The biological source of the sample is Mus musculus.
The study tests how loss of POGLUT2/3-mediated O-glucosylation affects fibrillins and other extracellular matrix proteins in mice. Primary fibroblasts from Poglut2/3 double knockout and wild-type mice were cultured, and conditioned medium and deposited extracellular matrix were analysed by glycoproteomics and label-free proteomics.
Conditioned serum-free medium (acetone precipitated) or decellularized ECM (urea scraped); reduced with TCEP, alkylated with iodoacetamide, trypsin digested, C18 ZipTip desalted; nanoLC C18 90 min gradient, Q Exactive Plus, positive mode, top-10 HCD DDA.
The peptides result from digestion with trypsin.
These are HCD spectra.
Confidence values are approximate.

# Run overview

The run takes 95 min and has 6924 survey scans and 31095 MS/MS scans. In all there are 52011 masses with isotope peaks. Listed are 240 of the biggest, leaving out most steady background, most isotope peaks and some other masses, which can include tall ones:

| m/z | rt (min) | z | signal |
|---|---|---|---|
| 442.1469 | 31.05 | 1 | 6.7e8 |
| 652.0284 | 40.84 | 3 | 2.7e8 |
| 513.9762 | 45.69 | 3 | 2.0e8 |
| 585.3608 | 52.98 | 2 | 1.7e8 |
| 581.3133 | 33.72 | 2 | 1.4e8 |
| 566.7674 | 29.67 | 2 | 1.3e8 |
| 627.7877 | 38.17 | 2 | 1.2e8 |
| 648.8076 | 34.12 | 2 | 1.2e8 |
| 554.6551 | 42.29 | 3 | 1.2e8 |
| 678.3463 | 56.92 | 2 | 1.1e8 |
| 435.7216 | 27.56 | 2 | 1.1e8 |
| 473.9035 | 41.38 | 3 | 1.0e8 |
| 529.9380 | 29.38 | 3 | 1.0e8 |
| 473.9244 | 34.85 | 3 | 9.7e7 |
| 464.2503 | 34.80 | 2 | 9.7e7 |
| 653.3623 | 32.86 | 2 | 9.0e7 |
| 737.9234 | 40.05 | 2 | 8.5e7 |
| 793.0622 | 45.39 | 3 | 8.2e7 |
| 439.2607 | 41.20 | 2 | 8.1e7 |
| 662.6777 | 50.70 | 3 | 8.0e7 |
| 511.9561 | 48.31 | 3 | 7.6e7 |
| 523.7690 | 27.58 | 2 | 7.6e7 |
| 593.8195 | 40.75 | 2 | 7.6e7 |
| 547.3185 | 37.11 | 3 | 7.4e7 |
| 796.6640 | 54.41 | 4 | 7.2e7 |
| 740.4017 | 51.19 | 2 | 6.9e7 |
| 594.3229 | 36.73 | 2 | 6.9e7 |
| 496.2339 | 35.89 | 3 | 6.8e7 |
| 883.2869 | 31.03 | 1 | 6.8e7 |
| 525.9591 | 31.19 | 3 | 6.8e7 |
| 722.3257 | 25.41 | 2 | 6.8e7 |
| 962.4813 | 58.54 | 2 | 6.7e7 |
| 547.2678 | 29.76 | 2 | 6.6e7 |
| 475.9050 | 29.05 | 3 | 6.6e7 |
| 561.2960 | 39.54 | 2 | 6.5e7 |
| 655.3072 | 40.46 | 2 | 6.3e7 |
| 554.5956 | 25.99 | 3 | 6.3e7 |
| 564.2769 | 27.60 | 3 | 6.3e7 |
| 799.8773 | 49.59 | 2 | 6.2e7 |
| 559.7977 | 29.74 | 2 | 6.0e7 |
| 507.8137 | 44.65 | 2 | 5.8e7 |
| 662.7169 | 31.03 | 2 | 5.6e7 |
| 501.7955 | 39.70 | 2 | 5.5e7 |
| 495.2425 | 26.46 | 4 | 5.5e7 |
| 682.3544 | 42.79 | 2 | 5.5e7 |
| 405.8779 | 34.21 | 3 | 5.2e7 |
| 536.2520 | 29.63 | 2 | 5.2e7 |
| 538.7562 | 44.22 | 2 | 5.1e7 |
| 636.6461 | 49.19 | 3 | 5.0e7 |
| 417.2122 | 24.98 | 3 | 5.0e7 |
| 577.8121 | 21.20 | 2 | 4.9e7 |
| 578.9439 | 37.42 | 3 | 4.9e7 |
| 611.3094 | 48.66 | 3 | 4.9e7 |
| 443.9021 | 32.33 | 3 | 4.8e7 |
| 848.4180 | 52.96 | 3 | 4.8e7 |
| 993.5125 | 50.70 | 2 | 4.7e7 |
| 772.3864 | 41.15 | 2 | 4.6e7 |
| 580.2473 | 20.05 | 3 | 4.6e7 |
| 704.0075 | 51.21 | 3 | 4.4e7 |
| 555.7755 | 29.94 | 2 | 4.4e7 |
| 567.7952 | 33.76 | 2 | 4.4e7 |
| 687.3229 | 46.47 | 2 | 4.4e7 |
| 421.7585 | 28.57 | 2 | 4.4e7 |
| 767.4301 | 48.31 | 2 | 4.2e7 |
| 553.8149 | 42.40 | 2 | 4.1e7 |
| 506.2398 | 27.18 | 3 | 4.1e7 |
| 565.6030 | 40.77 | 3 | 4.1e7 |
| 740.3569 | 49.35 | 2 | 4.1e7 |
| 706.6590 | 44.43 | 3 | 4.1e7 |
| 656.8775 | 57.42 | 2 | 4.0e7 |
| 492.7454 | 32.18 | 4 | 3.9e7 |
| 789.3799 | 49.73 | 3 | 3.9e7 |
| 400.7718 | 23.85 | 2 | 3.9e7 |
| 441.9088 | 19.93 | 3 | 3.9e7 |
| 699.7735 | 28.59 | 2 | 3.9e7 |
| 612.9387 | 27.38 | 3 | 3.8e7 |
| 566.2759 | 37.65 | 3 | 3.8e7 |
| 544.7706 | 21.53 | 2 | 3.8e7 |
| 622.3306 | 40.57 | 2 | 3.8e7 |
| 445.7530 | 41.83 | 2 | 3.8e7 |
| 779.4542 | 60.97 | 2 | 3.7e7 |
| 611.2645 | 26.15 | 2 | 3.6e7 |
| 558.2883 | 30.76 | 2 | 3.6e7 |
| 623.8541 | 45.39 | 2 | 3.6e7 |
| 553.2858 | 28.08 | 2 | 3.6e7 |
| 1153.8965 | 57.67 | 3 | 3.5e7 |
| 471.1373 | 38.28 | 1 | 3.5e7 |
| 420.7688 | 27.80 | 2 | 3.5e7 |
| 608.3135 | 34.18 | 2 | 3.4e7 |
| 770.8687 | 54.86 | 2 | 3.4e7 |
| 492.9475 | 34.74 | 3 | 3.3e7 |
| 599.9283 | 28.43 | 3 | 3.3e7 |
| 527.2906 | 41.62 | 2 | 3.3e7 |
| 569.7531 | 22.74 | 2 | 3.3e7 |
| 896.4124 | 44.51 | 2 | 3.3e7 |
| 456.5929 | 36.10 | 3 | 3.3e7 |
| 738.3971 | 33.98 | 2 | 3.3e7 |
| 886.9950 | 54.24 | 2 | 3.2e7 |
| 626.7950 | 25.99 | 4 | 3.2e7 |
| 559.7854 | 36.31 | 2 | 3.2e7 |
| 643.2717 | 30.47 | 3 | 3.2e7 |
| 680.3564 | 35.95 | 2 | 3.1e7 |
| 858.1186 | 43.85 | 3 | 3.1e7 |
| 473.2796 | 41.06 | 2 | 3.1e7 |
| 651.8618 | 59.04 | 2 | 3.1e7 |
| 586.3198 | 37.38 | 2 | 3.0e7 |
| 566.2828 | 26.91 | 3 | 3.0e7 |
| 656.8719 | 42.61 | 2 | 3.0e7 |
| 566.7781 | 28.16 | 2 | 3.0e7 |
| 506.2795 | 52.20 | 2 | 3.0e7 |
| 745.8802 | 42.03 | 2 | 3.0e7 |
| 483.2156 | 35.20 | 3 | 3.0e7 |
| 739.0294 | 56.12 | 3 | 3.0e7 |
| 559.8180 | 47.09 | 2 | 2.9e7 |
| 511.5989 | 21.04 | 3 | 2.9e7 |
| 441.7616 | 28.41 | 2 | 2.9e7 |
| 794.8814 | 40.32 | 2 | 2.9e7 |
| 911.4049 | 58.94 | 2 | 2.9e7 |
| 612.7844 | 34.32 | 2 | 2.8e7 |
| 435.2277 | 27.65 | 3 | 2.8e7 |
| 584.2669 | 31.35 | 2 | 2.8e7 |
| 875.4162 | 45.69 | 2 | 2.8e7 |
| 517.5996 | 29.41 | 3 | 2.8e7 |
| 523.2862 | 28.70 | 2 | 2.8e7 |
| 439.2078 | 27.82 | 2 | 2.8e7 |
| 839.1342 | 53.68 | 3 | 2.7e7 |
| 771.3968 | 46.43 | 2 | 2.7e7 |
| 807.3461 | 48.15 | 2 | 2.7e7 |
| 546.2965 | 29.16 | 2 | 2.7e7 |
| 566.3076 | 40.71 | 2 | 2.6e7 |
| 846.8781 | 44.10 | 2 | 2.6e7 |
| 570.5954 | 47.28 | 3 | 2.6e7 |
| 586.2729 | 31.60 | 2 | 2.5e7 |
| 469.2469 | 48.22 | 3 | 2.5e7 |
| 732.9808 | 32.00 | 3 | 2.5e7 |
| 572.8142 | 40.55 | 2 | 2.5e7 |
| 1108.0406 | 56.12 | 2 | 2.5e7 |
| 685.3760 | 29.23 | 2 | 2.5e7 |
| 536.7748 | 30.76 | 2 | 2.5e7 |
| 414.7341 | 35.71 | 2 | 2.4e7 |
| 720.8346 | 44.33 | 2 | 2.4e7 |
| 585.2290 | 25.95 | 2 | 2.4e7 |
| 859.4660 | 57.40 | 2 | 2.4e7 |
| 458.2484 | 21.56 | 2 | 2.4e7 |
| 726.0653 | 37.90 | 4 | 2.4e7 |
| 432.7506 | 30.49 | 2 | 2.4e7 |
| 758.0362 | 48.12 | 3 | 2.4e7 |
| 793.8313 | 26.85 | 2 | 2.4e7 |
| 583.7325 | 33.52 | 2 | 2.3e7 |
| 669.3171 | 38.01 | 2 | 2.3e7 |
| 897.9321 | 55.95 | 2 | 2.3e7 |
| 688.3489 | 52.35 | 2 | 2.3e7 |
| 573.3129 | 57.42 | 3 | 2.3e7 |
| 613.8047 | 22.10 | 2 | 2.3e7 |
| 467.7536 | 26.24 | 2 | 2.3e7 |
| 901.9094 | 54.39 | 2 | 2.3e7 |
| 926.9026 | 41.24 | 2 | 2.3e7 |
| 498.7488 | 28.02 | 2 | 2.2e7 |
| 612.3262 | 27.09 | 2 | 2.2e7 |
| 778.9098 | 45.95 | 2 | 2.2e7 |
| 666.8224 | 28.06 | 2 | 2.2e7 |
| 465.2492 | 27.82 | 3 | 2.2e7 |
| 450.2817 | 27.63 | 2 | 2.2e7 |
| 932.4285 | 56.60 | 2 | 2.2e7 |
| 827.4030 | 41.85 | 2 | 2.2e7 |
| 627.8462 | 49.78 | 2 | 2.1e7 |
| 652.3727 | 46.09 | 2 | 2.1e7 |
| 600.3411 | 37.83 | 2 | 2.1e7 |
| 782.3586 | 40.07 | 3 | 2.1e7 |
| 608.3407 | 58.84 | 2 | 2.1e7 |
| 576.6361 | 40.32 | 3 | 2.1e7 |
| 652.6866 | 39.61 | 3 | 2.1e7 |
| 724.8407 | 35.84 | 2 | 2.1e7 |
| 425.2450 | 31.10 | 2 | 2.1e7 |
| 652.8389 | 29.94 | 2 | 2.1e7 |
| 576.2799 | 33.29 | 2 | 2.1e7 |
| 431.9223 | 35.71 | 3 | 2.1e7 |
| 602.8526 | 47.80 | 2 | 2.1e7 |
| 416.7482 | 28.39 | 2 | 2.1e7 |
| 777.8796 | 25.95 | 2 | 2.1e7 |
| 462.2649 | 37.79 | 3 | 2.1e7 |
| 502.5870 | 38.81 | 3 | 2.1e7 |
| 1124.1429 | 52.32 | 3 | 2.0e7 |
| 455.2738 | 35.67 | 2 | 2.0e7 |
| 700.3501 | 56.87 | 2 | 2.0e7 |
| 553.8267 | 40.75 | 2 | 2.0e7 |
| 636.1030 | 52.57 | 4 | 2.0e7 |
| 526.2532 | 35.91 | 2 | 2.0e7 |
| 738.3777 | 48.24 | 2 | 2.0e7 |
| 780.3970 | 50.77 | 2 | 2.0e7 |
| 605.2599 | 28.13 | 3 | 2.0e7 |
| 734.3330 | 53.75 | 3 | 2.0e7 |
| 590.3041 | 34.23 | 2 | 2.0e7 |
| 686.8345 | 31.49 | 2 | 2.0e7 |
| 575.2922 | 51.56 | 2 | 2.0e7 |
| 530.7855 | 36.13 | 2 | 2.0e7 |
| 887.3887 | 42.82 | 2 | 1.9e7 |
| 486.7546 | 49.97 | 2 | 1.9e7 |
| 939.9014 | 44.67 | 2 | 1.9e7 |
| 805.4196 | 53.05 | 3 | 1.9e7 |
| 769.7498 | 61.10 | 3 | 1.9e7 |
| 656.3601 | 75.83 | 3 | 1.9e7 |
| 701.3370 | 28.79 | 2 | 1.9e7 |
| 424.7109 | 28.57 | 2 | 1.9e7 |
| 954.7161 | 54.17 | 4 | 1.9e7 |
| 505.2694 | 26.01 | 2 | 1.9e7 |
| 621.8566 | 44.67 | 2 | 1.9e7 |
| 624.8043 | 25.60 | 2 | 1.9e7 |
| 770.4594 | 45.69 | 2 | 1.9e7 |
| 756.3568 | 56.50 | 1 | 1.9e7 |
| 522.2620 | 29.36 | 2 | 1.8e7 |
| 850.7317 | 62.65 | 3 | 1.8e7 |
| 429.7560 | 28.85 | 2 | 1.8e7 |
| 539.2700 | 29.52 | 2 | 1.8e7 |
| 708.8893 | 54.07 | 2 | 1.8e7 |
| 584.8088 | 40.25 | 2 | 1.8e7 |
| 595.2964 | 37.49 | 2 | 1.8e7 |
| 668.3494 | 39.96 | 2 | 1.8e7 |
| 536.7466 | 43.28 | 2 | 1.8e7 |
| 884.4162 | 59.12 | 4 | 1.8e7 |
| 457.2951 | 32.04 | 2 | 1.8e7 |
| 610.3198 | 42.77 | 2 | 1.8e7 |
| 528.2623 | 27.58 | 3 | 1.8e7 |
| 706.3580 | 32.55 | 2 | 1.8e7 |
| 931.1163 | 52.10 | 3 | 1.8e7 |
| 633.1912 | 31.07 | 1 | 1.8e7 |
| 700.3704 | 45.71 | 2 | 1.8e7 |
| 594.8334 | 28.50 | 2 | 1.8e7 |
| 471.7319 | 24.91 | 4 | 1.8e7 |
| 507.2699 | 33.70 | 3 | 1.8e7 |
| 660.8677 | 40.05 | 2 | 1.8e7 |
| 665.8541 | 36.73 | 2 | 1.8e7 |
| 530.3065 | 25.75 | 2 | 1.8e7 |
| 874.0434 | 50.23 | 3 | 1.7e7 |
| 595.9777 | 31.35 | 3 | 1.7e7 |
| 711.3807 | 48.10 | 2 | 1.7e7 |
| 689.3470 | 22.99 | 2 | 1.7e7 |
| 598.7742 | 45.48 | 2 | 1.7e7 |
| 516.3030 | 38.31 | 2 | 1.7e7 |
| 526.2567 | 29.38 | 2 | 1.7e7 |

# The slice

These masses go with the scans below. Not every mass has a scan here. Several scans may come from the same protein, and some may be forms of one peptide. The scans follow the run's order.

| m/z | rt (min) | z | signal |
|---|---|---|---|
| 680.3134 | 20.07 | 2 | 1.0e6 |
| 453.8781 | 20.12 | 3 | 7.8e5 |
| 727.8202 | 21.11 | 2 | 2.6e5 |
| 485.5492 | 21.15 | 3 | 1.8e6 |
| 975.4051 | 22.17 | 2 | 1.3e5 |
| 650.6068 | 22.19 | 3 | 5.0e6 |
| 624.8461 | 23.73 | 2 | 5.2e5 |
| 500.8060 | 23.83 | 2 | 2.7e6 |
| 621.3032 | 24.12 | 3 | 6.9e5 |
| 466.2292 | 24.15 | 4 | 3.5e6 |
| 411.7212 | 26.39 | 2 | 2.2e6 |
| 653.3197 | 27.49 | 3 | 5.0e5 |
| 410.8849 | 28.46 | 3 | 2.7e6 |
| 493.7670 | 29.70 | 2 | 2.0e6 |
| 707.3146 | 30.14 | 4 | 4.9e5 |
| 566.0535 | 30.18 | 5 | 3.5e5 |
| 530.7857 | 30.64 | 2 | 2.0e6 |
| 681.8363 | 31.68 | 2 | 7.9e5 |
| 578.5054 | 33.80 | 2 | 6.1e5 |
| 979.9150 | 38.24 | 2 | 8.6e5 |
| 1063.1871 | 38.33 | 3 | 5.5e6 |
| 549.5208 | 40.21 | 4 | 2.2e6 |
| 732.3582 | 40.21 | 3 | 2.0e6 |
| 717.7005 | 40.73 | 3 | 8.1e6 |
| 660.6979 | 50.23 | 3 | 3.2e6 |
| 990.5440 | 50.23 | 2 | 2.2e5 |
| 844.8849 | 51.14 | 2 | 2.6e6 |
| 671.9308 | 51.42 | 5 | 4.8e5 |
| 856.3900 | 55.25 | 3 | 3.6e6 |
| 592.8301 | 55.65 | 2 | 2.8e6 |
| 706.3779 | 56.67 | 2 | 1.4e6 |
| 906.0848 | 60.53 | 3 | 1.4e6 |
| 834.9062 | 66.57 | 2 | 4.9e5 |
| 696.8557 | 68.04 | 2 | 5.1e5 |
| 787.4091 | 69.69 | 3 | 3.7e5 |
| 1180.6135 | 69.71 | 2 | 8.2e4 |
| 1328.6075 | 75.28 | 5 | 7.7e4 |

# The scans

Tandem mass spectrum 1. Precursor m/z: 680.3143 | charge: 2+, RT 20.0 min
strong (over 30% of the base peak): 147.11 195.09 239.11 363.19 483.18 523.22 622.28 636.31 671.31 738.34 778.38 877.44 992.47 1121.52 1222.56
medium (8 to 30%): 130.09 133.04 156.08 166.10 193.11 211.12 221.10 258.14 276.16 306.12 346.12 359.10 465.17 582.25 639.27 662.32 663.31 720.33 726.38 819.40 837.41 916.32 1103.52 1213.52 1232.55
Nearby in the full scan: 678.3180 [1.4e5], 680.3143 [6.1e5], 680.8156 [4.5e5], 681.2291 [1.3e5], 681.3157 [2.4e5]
Matched peaks: y1+ 147.11, y2+ 276.16, y3+ 363.19, y4+ 523.22, y5+ 622.28, y7+ 778.38, y8+ 877.44, y9+ 992.47, y10+ 1121.52, y11+ 1222.56, b2+ 239.11, b4+ 483.18, b5+ 582.25, b6+ 639.27, b7+ 738.34, b8+ 837.41, b11+ 1213.52, y1-NH3+ 130.09, y2-H2O+ 258.14, b2-H2O+ 221.10, b4-H2O+ 465.17, b7-H2O+ 720.33, b8-H2O+ 819.40, a2+ 211.12, precursor-H2O++ 671.31, internal TED 346.12, imm. C(cam) 133.04
First choice: HTEDVGVVC[+57.0215]SEK
Match probability: 0.99
Also possible: none in contention

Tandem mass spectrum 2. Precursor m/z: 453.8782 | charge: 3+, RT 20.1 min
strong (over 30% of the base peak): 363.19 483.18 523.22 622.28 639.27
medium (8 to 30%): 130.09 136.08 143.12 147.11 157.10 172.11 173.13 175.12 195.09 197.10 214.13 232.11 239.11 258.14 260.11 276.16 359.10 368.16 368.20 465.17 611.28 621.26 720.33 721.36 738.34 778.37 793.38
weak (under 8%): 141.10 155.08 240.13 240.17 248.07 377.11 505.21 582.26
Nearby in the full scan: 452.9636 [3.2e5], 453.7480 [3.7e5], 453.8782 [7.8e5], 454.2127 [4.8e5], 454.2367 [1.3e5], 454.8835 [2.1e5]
The same neutral mass as scan 1, in a different charge state and at about the same time. Recurring here: that scan's b6+, b7+, y1+, y2+, y3+, y4+, y5+ and y7+.
Matched peaks: y1+ 147.11, y2+ 276.16, y3+ 363.19, y4+ 523.22, y5+ 622.28, y6+ 721.36, y7+ 778.37, b2+ 239.11, b3+ 368.16, b4+ 483.18, b5+ 582.26, b6+ 639.27, b7+ 738.34, y1-NH3+ 130.09, y2-H2O+ 258.14, y4-H2O+ 505.21, b4-H2O+ 465.17, b6-H2O+ 621.26, b7-H2O+ 720.33, a6+ 611.28, internal VG 157.10, internal VC[+57.0215]-CO 232.11, internal C[+57.0215]S 248.07, internal VC[+57.0215] 260.11, internal C[+57.0215]SE-H2O 359.10, internal C[+57.0215]SE 377.11
First choice: HTEDVGVVC[+57.0215]SEK
Match probability: 0.99
Also possible: none in contention

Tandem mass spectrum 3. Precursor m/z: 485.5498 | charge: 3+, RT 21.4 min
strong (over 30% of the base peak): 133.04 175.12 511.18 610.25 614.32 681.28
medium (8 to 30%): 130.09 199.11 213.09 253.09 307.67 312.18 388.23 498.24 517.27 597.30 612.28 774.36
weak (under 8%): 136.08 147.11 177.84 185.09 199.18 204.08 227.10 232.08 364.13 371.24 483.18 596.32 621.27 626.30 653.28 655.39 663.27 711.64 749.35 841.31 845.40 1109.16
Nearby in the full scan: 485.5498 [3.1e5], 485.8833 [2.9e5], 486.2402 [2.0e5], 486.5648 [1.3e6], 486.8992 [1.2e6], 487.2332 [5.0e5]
Matched peaks: y1+ 175.12, y4+ 388.23, y5+ 517.27, y6+ 614.32, y6++ 307.67, y7+ 774.36, y8+ 845.40, b2+ 253.09, b4+ 511.18, b5+ 610.25, b6+ 681.28, b7+ 841.31, b3-H2O+ 364.13, b6-H2O+ 663.27, a4+ 483.18, a6+ 653.28, internal PE-CO 199.11, internal AC[+57.0215]-CO 204.08, internal PE 227.10, internal AC[+57.0215] 232.08, imm. C(cam) 133.04
First choice: HDEEVAC[+57.0215]PEGGVR
Match probability: 0.99
Also possible: none in contention

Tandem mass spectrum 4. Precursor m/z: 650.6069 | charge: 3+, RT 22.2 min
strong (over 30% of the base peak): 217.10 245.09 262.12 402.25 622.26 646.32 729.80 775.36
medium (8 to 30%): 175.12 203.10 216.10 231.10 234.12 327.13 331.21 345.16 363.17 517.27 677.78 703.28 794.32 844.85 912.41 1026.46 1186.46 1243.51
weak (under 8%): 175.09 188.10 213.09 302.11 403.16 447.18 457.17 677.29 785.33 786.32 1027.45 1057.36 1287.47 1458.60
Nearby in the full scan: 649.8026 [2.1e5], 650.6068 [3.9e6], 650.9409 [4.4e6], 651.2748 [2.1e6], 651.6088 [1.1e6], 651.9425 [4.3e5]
Matched peaks: y1+ 175.12, y3+ 331.21, y4+ 402.25, y5+ 517.27, y6+ 646.32, y7+ 775.36, y8+ 912.41, y9+ 1026.46, y11+ 1243.51, y11++ 622.26, y13+ 1458.60, y13++ 729.80, y14++ 794.32, y15++ 844.85, b2+ 262.12, b3+ 363.17, y12-H2O++ 677.29, y12-NH3++ 677.78, y14-H2O++ 785.33, b2-NH3+ 245.09, b3-H2O+ 345.16, b11-NH3+ 1287.47, a2+ 234.12, internal NT-CO 188.10, internal TE-CO 203.10, internal TE-H2O 213.09, internal NT 216.10, internal TE 231.10
First choice: FNTESQGC[+57.0215]NHEEDAGVR
Match probability: 0.99
Also possible: none in contention

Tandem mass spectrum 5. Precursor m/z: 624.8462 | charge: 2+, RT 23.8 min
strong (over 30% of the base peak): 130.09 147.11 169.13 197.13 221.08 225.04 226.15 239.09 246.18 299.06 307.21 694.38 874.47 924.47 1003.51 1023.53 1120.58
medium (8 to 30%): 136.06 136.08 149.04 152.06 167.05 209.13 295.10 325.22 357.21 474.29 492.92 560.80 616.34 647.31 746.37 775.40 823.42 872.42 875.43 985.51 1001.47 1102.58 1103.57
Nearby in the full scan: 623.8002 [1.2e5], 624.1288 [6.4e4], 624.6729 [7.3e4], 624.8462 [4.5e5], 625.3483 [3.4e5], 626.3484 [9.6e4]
Matched peaks: y1+ 147.11, y2+ 246.18, y4+ 474.29, y6+ 694.38, y7+ 823.42, y8+ 924.47, y9+ 1023.53, y10+ 1120.58, y10++ 560.80, b2+ 226.15, b3+ 325.22, b7+ 775.40, b8+ 874.47, b9+ 1003.51, b10+ 1102.58, y1-NH3+ 130.09, y3-H2O+ 357.21, y10-NH3+ 1103.57, b2-NH3+ 209.13, b3-H2O+ 307.21, b9-H2O+ 985.51, precursor-NH3++ 616.34, internal PV-CO 169.13, internal PV 197.13, internal PVTEGY 647.31, imm. Y 136.08
First choice: KPVTEGYVEVK
Match probability: 0.99
Also possible: none in contention

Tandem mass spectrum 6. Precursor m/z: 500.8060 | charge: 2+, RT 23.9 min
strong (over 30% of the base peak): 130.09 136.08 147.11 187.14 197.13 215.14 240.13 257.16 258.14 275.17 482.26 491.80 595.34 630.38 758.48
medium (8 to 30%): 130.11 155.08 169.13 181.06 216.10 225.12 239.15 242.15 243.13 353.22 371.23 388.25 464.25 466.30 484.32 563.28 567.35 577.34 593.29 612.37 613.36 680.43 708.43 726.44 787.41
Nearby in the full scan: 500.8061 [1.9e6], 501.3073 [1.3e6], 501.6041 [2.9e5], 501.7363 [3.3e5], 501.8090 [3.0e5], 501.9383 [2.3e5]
Matched peaks: y1+ 147.11, y2+ 275.17, y3+ 388.25, y5+ 630.38, y6+ 758.48, b2+ 243.13, b3+ 371.23, b5+ 613.36, b6+ 726.44, y1-NH3+ 130.09, y2-H2O+ 257.16, y2-NH3+ 258.14, y4-NH3+ 484.32, y5-H2O+ 612.37, b2-H2O+ 225.12, b3-H2O+ 353.22, b4-H2O+ 482.26, b5-H2O+ 595.34, b6-H2O+ 708.43, a2+ 215.14, precursor-H2O++ 491.80, internal IQ 242.15
First choice: ELKELIQK
Match probability: 0.70
Also possible: none of these (0.30)

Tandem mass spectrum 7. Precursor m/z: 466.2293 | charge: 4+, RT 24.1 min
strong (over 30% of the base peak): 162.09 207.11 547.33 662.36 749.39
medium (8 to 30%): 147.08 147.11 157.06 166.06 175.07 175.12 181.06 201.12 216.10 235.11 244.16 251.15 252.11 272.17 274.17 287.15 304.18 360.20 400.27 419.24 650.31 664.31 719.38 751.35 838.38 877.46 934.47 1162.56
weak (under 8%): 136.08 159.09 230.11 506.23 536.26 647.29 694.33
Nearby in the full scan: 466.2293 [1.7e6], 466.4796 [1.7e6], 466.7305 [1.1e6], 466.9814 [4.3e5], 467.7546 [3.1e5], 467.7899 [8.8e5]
Matched peaks: y1+ 147.11, y2+ 244.16, y3+ 400.27, y4+ 547.33, y4++ 274.17, y5+ 662.36, y6+ 749.39, y7+ 877.46, y8+ 934.47, y10+ 1162.56, y11++ 650.31, b2+ 235.11, a2+ 207.11, internal SS-CO 147.08, internal SS-H2O 157.06, internal SS 175.07, internal SQ 216.10, internal IH 251.15, internal HN 252.11, internal FR 304.18, internal SDFR 506.23
First choice: FSSQIHNNGQSDFRPK
Match probability: 0.99
Also possible: none in contention

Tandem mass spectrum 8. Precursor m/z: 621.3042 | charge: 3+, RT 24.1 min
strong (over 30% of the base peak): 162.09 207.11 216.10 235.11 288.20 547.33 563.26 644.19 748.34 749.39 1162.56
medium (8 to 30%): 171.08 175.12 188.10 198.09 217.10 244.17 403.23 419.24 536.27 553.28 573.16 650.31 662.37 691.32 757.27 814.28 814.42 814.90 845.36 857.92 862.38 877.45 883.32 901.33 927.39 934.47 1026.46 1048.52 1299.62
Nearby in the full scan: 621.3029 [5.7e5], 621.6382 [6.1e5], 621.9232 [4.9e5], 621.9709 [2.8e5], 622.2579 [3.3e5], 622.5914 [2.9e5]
The same neutral mass as scan 7, in a different charge state and at about the same time. Shared peaks include scan 7's y2+, y4+, y5+, y6+, y7+, y8+, y10+ and y11++.
Matched peaks: y2+ 244.17, y4+ 547.33, y5+ 662.37, y6+ 749.39, y7+ 877.45, y8+ 934.47, y9+ 1048.52, y10+ 1162.56, y11+ 1299.62, y11++ 650.31, y15++ 857.92, b2+ 235.11, b2-H2O+ 217.10, a2+ 207.11, internal SQ-CO 188.10, internal SQ-H2O 198.09, internal SQ 216.10
First choice: FSSQIHNNGQSDFRPK
Match probability: 0.99
Also possible: none in contention
Further peaks fit a co-eluting peptide: C[+57.0215]DC[+57.0215]HALGSTNGQC[+57.0215]DIR, charge 3, m/z 621.92; its peaks: y1+ 175.12, y2+ 288.20, y3+ 403.23, y4+ 563.26, b4+ 573.16, b5+ 644.19, y6+ 748.34, b6+ 757.27, y7+ 862.38, b8+ 901.33

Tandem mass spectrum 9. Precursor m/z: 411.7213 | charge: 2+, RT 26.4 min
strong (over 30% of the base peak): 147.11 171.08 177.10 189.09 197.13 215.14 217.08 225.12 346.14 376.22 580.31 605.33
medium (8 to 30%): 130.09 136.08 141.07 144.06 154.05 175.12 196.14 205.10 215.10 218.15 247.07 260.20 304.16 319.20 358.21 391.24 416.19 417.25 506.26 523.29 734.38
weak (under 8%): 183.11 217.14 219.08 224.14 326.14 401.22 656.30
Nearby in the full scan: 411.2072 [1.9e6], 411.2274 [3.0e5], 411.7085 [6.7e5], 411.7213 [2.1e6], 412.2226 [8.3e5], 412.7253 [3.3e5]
Matched peaks: y1+ 147.11, y2+ 218.15, y3+ 319.20, y4+ 376.22, y5+ 523.29, y6+ 580.31, y1-NH3+ 130.09, y4-H2O+ 358.21, y5-NH3+ 506.26, b2-H2O+ 225.12, a2+ 215.14
First choice: ELGFGTAK
Match probability: 0.99
Also possible: none in contention

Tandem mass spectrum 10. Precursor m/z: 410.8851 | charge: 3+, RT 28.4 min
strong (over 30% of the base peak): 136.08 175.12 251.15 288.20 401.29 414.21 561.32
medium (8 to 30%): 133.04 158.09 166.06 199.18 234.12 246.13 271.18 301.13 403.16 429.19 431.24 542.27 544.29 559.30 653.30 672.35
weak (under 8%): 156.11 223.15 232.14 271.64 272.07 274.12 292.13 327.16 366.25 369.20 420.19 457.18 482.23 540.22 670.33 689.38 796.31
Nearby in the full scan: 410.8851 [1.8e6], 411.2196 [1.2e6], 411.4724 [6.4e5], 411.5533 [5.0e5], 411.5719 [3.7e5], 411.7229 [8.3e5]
Matched peaks: y1+ 175.12, y2+ 288.20, y3+ 401.29, y4+ 561.32, y5+ 689.38, b2+ 251.15, b3+ 414.21, b4+ 542.27, b4++ 271.64, b5+ 670.33, y1-NH3+ 158.09, y2-NH3+ 271.18, y4-NH3+ 544.29, y5-NH3+ 672.35, y7-NH3++ 482.23, b5-NH3+ 653.30, b5-NH3++ 327.16, a2+ 223.15, internal C[+57.0215]L-CO 246.13, internal C[+57.0215]L 274.12, internal YQ 292.13, internal HY 301.13, internal YQQ 420.19, internal HYQ 429.19, imm. C(cam) 133.04, imm. Y 136.08
First choice: IHYQQC[+57.0215]LLR
Match probability: 0.99
Also possible: none in contention

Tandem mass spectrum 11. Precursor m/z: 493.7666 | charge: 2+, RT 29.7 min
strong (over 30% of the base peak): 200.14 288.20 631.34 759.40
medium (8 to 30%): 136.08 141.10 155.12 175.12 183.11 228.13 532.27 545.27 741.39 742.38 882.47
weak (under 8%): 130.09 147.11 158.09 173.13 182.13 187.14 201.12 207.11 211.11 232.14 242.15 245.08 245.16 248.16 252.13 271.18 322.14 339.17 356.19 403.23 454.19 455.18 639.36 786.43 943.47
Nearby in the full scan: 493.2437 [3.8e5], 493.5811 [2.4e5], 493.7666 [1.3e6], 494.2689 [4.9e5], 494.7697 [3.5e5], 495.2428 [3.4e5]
Matched peaks: y1+ 175.12, y2+ 288.20, y3+ 403.23, y4+ 532.27, y5+ 631.34, y6+ 759.40, b2+ 228.13, b3+ 356.19, y1-NH3+ 158.09, y2-NH3+ 271.18, y6-H2O+ 741.39, y6-NH3+ 742.38, b2-NH3+ 211.11, b3-NH3+ 339.17, a2+ 200.14, internal IQ 242.15, internal ED 245.08
First choice: NIQVEDIR
Match probability: 0.99
Also possible: none in contention

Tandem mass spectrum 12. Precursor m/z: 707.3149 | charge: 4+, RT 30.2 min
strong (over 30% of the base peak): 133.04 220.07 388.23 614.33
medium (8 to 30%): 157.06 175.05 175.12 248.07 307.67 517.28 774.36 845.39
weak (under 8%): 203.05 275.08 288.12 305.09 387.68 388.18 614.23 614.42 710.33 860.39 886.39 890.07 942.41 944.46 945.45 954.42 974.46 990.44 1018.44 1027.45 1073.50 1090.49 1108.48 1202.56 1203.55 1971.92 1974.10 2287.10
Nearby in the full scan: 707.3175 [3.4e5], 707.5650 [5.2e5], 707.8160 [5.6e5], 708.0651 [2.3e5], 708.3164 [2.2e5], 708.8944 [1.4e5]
Against scan 3, this peptide measures about 1371.60 Da heavier. Recurring here: scan 3's y1+, y4+, y5+, y6+, y6++, y7+ and y8+.
Matched peaks: y1+ 175.12, y4+ 388.23, y5+ 517.28, y6+ 614.33, y6++ 307.67, y7+ 774.36, y7++ 387.68, y8+ 845.39, y9+ 944.46, y10+ 1073.50, y11+ 1202.56, y16++ 954.42, y23+++ 860.39, b2+ 248.07, b3+ 305.09, b18-NH3++ 1018.44, a1+ 133.04, a2+ 220.07, internal GTE 288.12
First choice: C[+57.0215]SGTELSLAHC[+57.0215]RHDEEVAC[+57.0215]PEGGVR
Match probability: 0.99
Also possible: none in contention

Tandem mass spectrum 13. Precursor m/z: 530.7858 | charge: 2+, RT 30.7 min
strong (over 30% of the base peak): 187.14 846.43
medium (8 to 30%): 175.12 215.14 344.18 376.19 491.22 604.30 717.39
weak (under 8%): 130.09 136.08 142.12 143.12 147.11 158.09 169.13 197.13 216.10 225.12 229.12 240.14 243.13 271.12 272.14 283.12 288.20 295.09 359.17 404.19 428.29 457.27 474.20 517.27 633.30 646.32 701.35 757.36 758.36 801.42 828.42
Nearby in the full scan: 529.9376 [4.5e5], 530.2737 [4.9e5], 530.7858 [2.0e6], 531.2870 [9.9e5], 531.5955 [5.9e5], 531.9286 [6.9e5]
Matched peaks: y1+ 175.12, y6+ 717.39, y7+ 846.43, b2+ 215.14, b3+ 344.18, y1-NH3+ 158.09, y7-H2O+ 828.42, b2-H2O+ 197.13, a2+ 187.14, internal LE-H2O 225.12, internal LE 243.13
First choice: TLEDNLLSR
Match probability: 0.90
Also possible: none in contention

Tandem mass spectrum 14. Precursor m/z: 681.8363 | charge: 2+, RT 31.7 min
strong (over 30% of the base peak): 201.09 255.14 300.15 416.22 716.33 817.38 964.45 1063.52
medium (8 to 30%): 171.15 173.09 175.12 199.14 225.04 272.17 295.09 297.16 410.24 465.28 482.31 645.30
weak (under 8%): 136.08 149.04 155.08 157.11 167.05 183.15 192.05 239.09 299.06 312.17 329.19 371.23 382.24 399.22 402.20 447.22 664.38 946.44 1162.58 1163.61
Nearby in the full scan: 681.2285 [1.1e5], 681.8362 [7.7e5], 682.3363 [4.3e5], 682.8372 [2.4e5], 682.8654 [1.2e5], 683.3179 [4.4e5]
Matched peaks: y1+ 175.12, y2+ 272.17, y6+ 645.30, y7+ 716.33, y8+ 817.38, y9+ 964.45, b4+ 399.22, y1-H2O+ 157.11, y2-NH3+ 255.14, y9-H2O+ 946.44, a4+ 371.23, internal AID 300.15, internal AIDF 447.22
First choice: VAIDFTASNGDPR
Match probability: 0.99
Also possible: none in contention

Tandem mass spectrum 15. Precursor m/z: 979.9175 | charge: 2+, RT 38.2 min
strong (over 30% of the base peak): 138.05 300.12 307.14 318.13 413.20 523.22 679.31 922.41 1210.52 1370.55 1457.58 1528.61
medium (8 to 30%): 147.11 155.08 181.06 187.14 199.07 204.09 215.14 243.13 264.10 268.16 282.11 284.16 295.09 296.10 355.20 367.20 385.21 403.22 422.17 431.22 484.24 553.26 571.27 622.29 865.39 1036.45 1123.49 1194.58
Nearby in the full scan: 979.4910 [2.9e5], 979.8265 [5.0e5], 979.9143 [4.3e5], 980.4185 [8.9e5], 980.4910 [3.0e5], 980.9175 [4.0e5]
Matched peaks: y1+ 147.11, y2+ 307.14, y3+ 422.17, y4+ 523.22, y5+ 622.29, y6+ 679.31, y7+ 865.39, y8+ 922.41, y9+ 1036.45, y10+ 1123.49, y11+ 1210.52, y12+ 1370.55, y13+ 1457.58, y14+ 1528.61, b3+ 318.13, b4+ 431.22, b2-H2O+ 199.07, b3-H2O+ 300.12, b4-H2O+ 413.20, b5-H2O+ 484.24, b6-H2O+ 571.27, a4+ 403.22, internal TL-CO 187.14, internal TL 215.14
First choice: ESTLASC[+57.0215]SSNGWGVTDC[+57.0215]K
Match probability: 0.99
Also possible: none in contention

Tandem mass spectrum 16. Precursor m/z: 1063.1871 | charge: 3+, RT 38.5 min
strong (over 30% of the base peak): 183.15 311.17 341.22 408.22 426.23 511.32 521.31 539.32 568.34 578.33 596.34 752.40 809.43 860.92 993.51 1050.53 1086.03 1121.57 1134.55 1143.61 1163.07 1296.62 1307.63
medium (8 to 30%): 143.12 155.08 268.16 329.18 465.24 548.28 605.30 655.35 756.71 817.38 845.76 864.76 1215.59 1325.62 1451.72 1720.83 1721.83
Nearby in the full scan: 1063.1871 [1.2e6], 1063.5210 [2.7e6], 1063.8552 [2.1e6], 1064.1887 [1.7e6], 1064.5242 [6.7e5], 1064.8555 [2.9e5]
Matched peaks: none
First choice: no peptide assigned

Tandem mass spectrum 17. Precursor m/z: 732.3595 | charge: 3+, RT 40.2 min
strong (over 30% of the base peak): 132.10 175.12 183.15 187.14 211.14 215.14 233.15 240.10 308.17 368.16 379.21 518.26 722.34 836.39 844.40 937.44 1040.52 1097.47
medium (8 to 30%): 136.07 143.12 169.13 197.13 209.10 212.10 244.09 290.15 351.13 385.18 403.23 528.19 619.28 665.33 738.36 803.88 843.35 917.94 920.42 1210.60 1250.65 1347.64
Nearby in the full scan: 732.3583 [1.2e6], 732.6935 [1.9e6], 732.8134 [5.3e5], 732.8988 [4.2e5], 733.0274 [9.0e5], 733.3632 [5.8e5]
Matched peaks: y1+ 132.10, y2+ 233.15, b3+ 308.17, b4+ 379.21, b11+ 1210.60, b12+ 1347.64, b13++ 738.36, b14++ 803.88, b16++ 917.94, y2-H2O+ 215.14, b12-H2O++ 665.33, a2+ 143.12
First choice: VAHAKEENLSMHQMLDQTL
Match probability: 0.99
Also possible: none in contention

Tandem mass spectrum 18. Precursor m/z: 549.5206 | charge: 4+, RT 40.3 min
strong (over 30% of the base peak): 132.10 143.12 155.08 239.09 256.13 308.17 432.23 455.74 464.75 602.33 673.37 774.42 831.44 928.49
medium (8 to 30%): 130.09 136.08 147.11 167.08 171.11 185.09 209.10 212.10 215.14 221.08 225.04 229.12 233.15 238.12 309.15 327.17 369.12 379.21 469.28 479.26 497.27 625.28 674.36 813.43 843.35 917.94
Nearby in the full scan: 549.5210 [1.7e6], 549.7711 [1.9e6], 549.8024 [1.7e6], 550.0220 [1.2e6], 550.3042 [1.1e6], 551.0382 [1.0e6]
Same neutral mass as scan 17, in a different charge state and at about the same time. Recurring here: scan 17's b3+, b4+, b16++, y1+ and y2+.
Matched peaks: y1+ 132.10, y2+ 233.15, b2+ 171.11, b3+ 308.17, b4+ 379.21, b16++ 917.94, y2-H2O+ 215.14, a2+ 143.12
First choice: VAHAKEENLSMHQMLDQTL
Match probability: 0.90
Also possible: none in contention

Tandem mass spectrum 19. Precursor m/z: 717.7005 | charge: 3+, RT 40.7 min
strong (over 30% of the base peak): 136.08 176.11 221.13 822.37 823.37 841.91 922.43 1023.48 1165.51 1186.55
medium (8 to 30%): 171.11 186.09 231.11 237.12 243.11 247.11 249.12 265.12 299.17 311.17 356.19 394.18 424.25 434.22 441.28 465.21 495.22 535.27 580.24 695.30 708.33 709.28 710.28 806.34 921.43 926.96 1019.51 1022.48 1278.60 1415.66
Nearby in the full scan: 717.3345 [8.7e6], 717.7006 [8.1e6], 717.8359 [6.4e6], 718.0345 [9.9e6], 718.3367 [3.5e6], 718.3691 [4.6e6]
Matched peaks: y4+ 434.22, y5+ 535.27, y6+ 695.30, y7+ 823.37, y8+ 922.43, y10+ 1165.51, y11+ 1278.60, y12+ 1415.66, y12++ 708.33, y15++ 841.91, y17++ 926.96, y19++ 1019.51, b2+ 171.11, b3+ 299.17, b4+ 356.19, y7-NH3+ 806.34, internal GQ 186.09, internal GQG 243.11
First choice: LGQGIGPIHLNEVQC[+57.0215]TGTEK
Match probability: 0.99
Also possible: none in contention

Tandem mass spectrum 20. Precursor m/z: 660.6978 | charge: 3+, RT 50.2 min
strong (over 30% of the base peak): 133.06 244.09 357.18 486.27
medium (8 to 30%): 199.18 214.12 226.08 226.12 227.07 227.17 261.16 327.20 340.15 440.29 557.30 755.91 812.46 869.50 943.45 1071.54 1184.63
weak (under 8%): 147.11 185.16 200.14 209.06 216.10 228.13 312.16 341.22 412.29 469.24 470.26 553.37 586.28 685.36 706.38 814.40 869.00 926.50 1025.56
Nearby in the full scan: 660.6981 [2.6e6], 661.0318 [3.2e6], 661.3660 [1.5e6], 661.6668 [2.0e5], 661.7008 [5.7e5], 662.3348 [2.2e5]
Matched peaks: y1+ 147.11, y2+ 261.16, y4+ 486.27, y5+ 557.30, y6+ 685.36, y7+ 814.40, y8+ 943.45, y9+ 1071.54, y10+ 1184.63, y12++ 706.38, y13++ 755.91, y14++ 812.46, y15++ 869.00, b2+ 244.09, b3+ 357.18, b4+ 470.26, y4-NH3+ 469.24, b2-H2O+ 226.08, b2-NH3+ 227.07, b3-NH3+ 340.15, a2+ 216.10, internal LI-CO 199.18, internal NL-CO 200.14, internal VN 214.12, internal PQ 226.12, internal LI 227.17, internal NL 228.13, internal IVN 327.20, internal NLL 341.22, internal LIVN 440.29, y15++ isotope 869.50
First choice: DQLIVNLLKEEQAPQNK
Match probability: 0.99
Also possible: none in contention

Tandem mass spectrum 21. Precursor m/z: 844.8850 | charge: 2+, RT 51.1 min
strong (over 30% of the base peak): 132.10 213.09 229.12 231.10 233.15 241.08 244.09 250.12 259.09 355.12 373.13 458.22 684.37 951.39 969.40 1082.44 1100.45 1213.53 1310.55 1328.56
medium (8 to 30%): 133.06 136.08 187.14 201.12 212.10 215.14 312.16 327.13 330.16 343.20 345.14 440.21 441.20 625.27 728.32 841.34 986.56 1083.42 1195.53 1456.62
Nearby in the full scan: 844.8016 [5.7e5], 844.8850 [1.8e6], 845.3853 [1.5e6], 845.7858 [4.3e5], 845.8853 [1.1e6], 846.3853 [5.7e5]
Against scan 17, the neutral mass is about 506.30 Da lighter. Recurring here: scan 17's y1+ and y2+. Shifted by that mass: that scan's b12+ to 841.34 (b7+ here).
Matched peaks: y1+ 132.10, y2+ 233.15, b2+ 259.09, b3+ 373.13, b7+ 841.34, b8+ 969.40, b9+ 1100.45, b10+ 1213.53, b11+ 1328.56, b12+ 1456.62, y2-H2O+ 215.14, y3-H2O+ 343.20, y4-H2O+ 458.22, b2-H2O+ 241.08, b3-H2O+ 355.12, b8-H2O+ 951.39, b9-H2O+ 1082.44, b9-NH3+ 1083.42, b10-H2O+ 1195.53, b11-H2O+ 1310.55, a2+ 231.10, a3+ 345.14, internal LS 201.12, internal LD 229.12, internal EN 244.09
First choice: EENLSMHQMLDQTL
Match probability: 0.99
Also possible: none in contention

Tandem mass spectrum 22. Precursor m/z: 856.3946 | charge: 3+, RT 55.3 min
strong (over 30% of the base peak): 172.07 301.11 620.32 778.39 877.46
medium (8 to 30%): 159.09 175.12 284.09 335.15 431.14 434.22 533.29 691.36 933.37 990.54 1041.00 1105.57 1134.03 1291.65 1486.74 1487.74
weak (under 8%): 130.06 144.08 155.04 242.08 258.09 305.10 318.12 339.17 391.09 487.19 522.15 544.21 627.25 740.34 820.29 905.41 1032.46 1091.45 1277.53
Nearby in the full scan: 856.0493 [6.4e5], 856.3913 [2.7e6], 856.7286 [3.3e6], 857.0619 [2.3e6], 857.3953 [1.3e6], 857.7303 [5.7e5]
Matched peaks: y1+ 175.12, y2+ 335.15, y3+ 434.22, y4+ 533.29, y5+ 620.32, y6+ 691.36, y7+ 778.39, y8+ 877.46, y9+ 990.54, y10+ 1105.57, y11+ 1291.65, y15++ 905.41, y18++ 1041.00, y19++ 1134.03, b2+ 172.07, b3+ 301.11, b4+ 487.19, b5+ 544.21, y2-NH3+ 318.12, b2-NH3+ 155.04, b3-NH3+ 284.09, b6-H2O+ 627.25, b7-H2O+ 740.34, a2+ 144.08, internal C[+57.0215]DD 391.09, imm. W 159.09
First choice: NGEWGTIC[+57.0215]DDKWDLVSASVVC[+57.0215]R
Match probability: 0.99
Also possible: none in contention

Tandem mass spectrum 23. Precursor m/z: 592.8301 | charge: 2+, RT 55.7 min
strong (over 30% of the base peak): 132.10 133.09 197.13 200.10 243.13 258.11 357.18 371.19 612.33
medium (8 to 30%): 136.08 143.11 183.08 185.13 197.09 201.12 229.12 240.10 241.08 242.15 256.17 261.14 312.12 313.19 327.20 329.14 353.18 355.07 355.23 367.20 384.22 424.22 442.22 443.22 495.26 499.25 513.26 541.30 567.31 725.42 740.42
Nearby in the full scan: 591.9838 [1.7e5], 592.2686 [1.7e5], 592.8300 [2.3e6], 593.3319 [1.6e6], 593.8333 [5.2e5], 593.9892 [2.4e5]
Matched peaks: b2+ 185.13, b3+ 313.19, b4+ 442.22, b5+ 499.25, b6+ 612.33, y7-H2O+ 725.42, b4-H2O+ 424.22
First choice: LAQEGLEPTVK
Match probability: 0.90
Also possible: none in contention

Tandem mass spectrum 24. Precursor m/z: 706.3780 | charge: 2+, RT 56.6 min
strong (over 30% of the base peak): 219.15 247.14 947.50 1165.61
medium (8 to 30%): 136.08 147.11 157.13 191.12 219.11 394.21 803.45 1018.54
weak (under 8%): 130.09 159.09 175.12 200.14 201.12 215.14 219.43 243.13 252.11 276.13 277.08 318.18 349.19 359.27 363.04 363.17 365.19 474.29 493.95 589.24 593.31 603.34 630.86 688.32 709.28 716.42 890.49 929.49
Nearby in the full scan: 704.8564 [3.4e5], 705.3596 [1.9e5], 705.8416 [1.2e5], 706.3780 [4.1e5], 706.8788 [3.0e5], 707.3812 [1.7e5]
Matched peaks: y1+ 147.11, y3+ 359.27, y4+ 474.29, y5+ 603.34, y6+ 716.42, y7+ 803.45, y8+ 890.49, y9+ 947.50, y10+ 1018.54, y11+ 1165.61, b2+ 247.14, b3+ 394.21, y1-NH3+ 130.09, y9-H2O+ 929.49, a2+ 219.15, internal FA-CO 191.12, internal SL 201.12, internal LE-CO 215.14, internal FA 219.11, internal LE 243.13, internal FAG 276.13, internal VFA 318.18, internal FAGS 363.17
First choice: FVFAGSSLEDVLK
Match probability: 0.99
Also possible: none in contention

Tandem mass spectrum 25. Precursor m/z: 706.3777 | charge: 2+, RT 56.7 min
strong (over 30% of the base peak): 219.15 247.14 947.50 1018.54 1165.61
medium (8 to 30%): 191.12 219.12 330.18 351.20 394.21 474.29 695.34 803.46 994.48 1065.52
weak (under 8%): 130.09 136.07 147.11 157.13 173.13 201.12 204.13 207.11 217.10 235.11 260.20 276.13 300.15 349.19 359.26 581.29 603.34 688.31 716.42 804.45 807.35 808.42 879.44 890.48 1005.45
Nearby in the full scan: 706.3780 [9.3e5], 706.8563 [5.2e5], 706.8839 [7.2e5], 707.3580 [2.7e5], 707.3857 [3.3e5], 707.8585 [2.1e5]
Same precursor as scan 24 and at about the same time. Recurring here: scan 24's y4+, y5+, y6+, y7+, y8+, y9+, y10+ and y11+.
Matched peaks: y1+ 147.11, y2+ 260.20, y3+ 359.26, y4+ 474.29, y5+ 603.34, y6+ 716.42, y7+ 803.46, y8+ 890.48, y9+ 947.50, y10+ 1018.54, y11+ 1165.61, b2+ 247.14, b3+ 394.21, y1-NH3+ 130.09, a2+ 219.15, internal SL-CO 173.13, internal SL 201.12, internal FAG 276.13
First choice: FVFAGSSLEDVLK
Match probability: 0.99
Also possible: none in contention

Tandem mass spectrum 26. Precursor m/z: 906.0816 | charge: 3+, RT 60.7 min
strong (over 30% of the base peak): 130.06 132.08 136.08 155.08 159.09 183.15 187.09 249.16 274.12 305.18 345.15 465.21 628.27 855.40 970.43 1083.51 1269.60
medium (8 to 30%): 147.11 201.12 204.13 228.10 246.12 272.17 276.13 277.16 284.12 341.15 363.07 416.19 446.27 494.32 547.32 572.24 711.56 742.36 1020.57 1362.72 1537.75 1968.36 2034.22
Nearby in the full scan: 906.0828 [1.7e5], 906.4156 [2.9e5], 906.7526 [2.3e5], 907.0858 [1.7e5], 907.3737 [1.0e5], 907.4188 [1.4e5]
Matched peaks: y1+ 147.11, y2+ 204.13, y3+ 305.18, y4+ 465.21, y5+ 628.27, y7+ 855.40, y8+ 970.43, y9+ 1083.51, y10+ 1269.60, b2+ 274.12, b3+ 345.15, b4+ 416.19, b6-H2O+ 572.24, a2+ 246.12, internal GP 155.08, internal IY-CO 249.16, internal IY 277.16, internal PGE 284.12, internal GPGE 341.15, imm. Y 136.08, imm. W 159.09
First choice: SWAASSSYGPGEGPIWLDNIYC[+57.0215]TGK
Match probability: 0.99
Also possible: none in contention

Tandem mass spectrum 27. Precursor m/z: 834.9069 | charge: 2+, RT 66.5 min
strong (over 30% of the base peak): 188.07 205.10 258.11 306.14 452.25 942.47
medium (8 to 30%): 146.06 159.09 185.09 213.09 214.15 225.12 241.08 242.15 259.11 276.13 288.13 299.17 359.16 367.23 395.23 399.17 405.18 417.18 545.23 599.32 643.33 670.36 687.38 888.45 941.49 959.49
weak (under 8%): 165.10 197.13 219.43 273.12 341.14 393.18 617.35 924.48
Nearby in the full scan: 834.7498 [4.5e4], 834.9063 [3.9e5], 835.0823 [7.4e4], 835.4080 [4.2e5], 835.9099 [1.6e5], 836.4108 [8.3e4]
Matched peaks: y1+ 205.10, y2+ 306.14, b2+ 242.15, b3+ 299.17, b7+ 687.38, b9+ 888.45, b10+ 959.49, y2-H2O+ 288.13, y3-H2O+ 417.18, y4-H2O+ 545.23, b2-NH3+ 225.12, b4-NH3+ 395.23, b5-NH3+ 452.25, b6-NH3+ 599.32, b7-NH3+ 670.36, b10-H2O+ 941.49, b10-NH3+ 942.47, a2+ 214.15, internal QE 258.11, internal ASN 273.12, internal FQ 276.13, internal QET-H2O 341.14, internal QET 359.16, internal FQE 405.18, imm. W 159.09
First choice: QLGLGFASNAFQETW
Match probability: 0.99
Also possible: none in contention

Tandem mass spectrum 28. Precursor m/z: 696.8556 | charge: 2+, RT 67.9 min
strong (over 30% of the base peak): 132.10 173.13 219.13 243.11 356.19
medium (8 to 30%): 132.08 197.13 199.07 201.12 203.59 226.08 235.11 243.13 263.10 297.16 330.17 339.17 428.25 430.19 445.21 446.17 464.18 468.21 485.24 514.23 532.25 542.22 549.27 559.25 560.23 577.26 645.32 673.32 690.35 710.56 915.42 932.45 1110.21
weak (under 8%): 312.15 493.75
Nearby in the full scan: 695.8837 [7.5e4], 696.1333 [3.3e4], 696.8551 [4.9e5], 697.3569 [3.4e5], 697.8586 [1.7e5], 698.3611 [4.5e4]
Matched peaks: y1+ 132.10, y2+ 219.13, b2+ 263.10, b4+ 464.18, b5+ 577.26, b6+ 690.35, b8+ 932.45, y2-H2O+ 201.12, y3-H2O+ 330.17, b4-H2O+ 446.17, b5-H2O+ 559.25, b5-NH3+ 560.23, b6-NH3+ 673.32, b8-NH3+ 915.42, a2+ 235.11, a5+ 549.27, internal NQ 243.11, internal IE 243.13, internal INQ 356.19, internal NSLI 428.25, internal DNSL 430.19, internal NQIE 485.24
First choice: FDNSLINQIESL
Match probability: 0.99
Also possible: none in contention

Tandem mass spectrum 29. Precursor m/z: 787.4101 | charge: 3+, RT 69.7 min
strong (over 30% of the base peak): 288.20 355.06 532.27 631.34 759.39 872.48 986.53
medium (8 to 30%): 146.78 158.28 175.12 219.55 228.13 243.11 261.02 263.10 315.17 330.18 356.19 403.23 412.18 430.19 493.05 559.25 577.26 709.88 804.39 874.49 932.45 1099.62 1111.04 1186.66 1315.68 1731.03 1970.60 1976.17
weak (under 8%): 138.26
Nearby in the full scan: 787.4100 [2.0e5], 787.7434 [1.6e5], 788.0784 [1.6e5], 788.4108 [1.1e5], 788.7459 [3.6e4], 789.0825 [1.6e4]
Compared with scan 28, the neutral mass is about 967.51 Da heavier. The peaks in common include that scan's b2+, b5+ and b8+. Shifted by that mass: scan 28's y1+ to 1099.62 (y9+ here).
Matched peaks: y1+ 175.12, y2+ 288.20, y3+ 403.23, y4+ 532.27, y5+ 631.34, y6+ 759.39, y7+ 872.48, y8+ 986.53, y9+ 1099.62, y11+ 1315.68, b2+ 263.10, b5+ 577.26, b7+ 804.39, b8+ 932.45, b5-H2O+ 559.25, internal IN 228.13, internal NQ 243.11, internal NSL 315.17, internal INQ 356.19, internal DNSL 430.19
First choice: FDNSLINQIESLNIQVEDIR
Match probability: 0.99
Also possible: none in contention

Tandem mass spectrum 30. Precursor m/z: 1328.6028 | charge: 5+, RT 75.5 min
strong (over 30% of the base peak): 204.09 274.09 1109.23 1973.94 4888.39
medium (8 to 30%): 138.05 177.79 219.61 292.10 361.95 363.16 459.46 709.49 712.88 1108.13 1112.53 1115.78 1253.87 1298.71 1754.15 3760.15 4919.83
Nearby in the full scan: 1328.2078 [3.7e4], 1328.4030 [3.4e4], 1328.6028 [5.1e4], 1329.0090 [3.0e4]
Matched peaks: none
First choice: no peptide assigned

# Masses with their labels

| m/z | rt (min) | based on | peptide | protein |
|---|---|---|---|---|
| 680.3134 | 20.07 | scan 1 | HTEDVGVVC[+57.0215]SEK | Loxl2 |
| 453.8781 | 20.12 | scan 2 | HTEDVGVVC[+57.0215]SEK | Loxl2 |
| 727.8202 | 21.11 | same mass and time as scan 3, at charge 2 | HDEEVAC[+57.0215]PEGGVR | Loxl2 |
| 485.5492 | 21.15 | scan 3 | HDEEVAC[+57.0215]PEGGVR | Loxl2 |
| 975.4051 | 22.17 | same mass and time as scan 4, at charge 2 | FNTESQGC[+57.0215]NHEEDAGVR | Loxl2 |
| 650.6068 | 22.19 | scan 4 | FNTESQGC[+57.0215]NHEEDAGVR | Loxl2 |
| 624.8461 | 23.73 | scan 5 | KPVTEGYVEVK | Loxl2 |
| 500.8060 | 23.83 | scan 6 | ELKELIQK (uncertain) | - |
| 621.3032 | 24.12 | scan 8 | FSSQIHNNGQSDFRPK | Loxl2 |
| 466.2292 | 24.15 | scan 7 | FSSQIHNNGQSDFRPK | Loxl2 |
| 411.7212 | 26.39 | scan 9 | ELGFGTAK | Loxl2 |
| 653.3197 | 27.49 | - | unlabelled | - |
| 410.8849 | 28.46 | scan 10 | IHYQQC[+57.0215]LLR | Tcn2 |
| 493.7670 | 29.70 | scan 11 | NIQVEDIR | Loxl2 |
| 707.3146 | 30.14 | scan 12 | C[+57.0215]SGTELSLAHC[+57.0215]RHDEEVAC[+57.0215]PEGGVR | Loxl2 |
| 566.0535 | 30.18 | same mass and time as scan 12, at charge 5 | C[+57.0215]SGTELSLAHC[+57.0215]RHDEEVAC[+57.0215]PEGGVR | Loxl2 |
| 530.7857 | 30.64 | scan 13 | TLEDNLLSR | Dnah9 |
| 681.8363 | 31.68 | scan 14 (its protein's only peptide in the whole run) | VAIDFTASNGDPR | Cpne4 (or a close relative) (rests on one peptide) |
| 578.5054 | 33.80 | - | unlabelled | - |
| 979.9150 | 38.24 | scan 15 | ESTLASC[+57.0215]SSNGWGVTDC[+57.0215]K | Loxl2 |
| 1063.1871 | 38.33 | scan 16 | unlabelled | - |
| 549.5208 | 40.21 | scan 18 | VAHAKEENLSMHQMLDQTL | Tpm1 (or a close relative) |
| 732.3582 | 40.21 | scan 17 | VAHAKEENLSMHQMLDQTL | Tpm1 (or a close relative) |
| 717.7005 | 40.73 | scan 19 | LGQGIGPIHLNEVQC[+57.0215]TGTEK | Loxl2 |
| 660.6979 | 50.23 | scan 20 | DQLIVNLLKEEQAPQNK | Ldha |
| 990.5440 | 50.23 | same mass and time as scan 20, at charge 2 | DQLIVNLLKEEQAPQNK | Ldha |
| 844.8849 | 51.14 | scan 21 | EENLSMHQMLDQTL | Tpm1 (or a close relative) |
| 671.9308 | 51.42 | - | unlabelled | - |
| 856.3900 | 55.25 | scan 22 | NGEWGTIC[+57.0215]DDKWDLVSASVVC[+57.0215]R | Loxl2 |
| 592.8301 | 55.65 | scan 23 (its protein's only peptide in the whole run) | LAQEGLEPTVK | Syne3 (rests on one peptide) |
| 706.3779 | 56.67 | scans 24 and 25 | FVFAGSSLEDVLK | Tcn2 |
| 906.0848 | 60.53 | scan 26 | SWAASSSYGPGEGPIWLDNIYC[+57.0215]TGK | Loxl2 |
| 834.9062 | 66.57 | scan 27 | QLGLGFASNAFQETW | Loxl2 |
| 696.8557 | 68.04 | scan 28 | FDNSLINQIESL | Loxl2 |
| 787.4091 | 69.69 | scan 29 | FDNSLINQIESLNIQVEDIR | Loxl2 |
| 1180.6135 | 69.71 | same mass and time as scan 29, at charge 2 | FDNSLINQIESLNIQVEDIR | Loxl2 |
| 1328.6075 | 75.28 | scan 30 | unlabelled | - |

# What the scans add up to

- Scans 1, 2, 3, 4, 5, 7, 8, 9, 11, 12, 15, 19, 22, 26, 27, 28 and 29: 15 peptides of Lysyl oxidase homolog 2 (Loxl2, P58022). These scans cover residues 110-164, 171-190, 202-212, 347-376, 384-403, 410-426, 482-496, 514-538 and 601-616 of its 776 residues.
- Scans 10, 24 and 25: 2 peptides of Transcobalamin-2 (Tcn2, O88968). These scans cover residues 78-86 and 351-363 of its 430 residues.
- Scans 17, 18 and 21: 2 peptides of Isoform 2 of Tropomyosin alpha-1 chain (Tpm1, P58771-2). These scans cover residues 260-278 of its 284 residues. Each could also come from a close relative.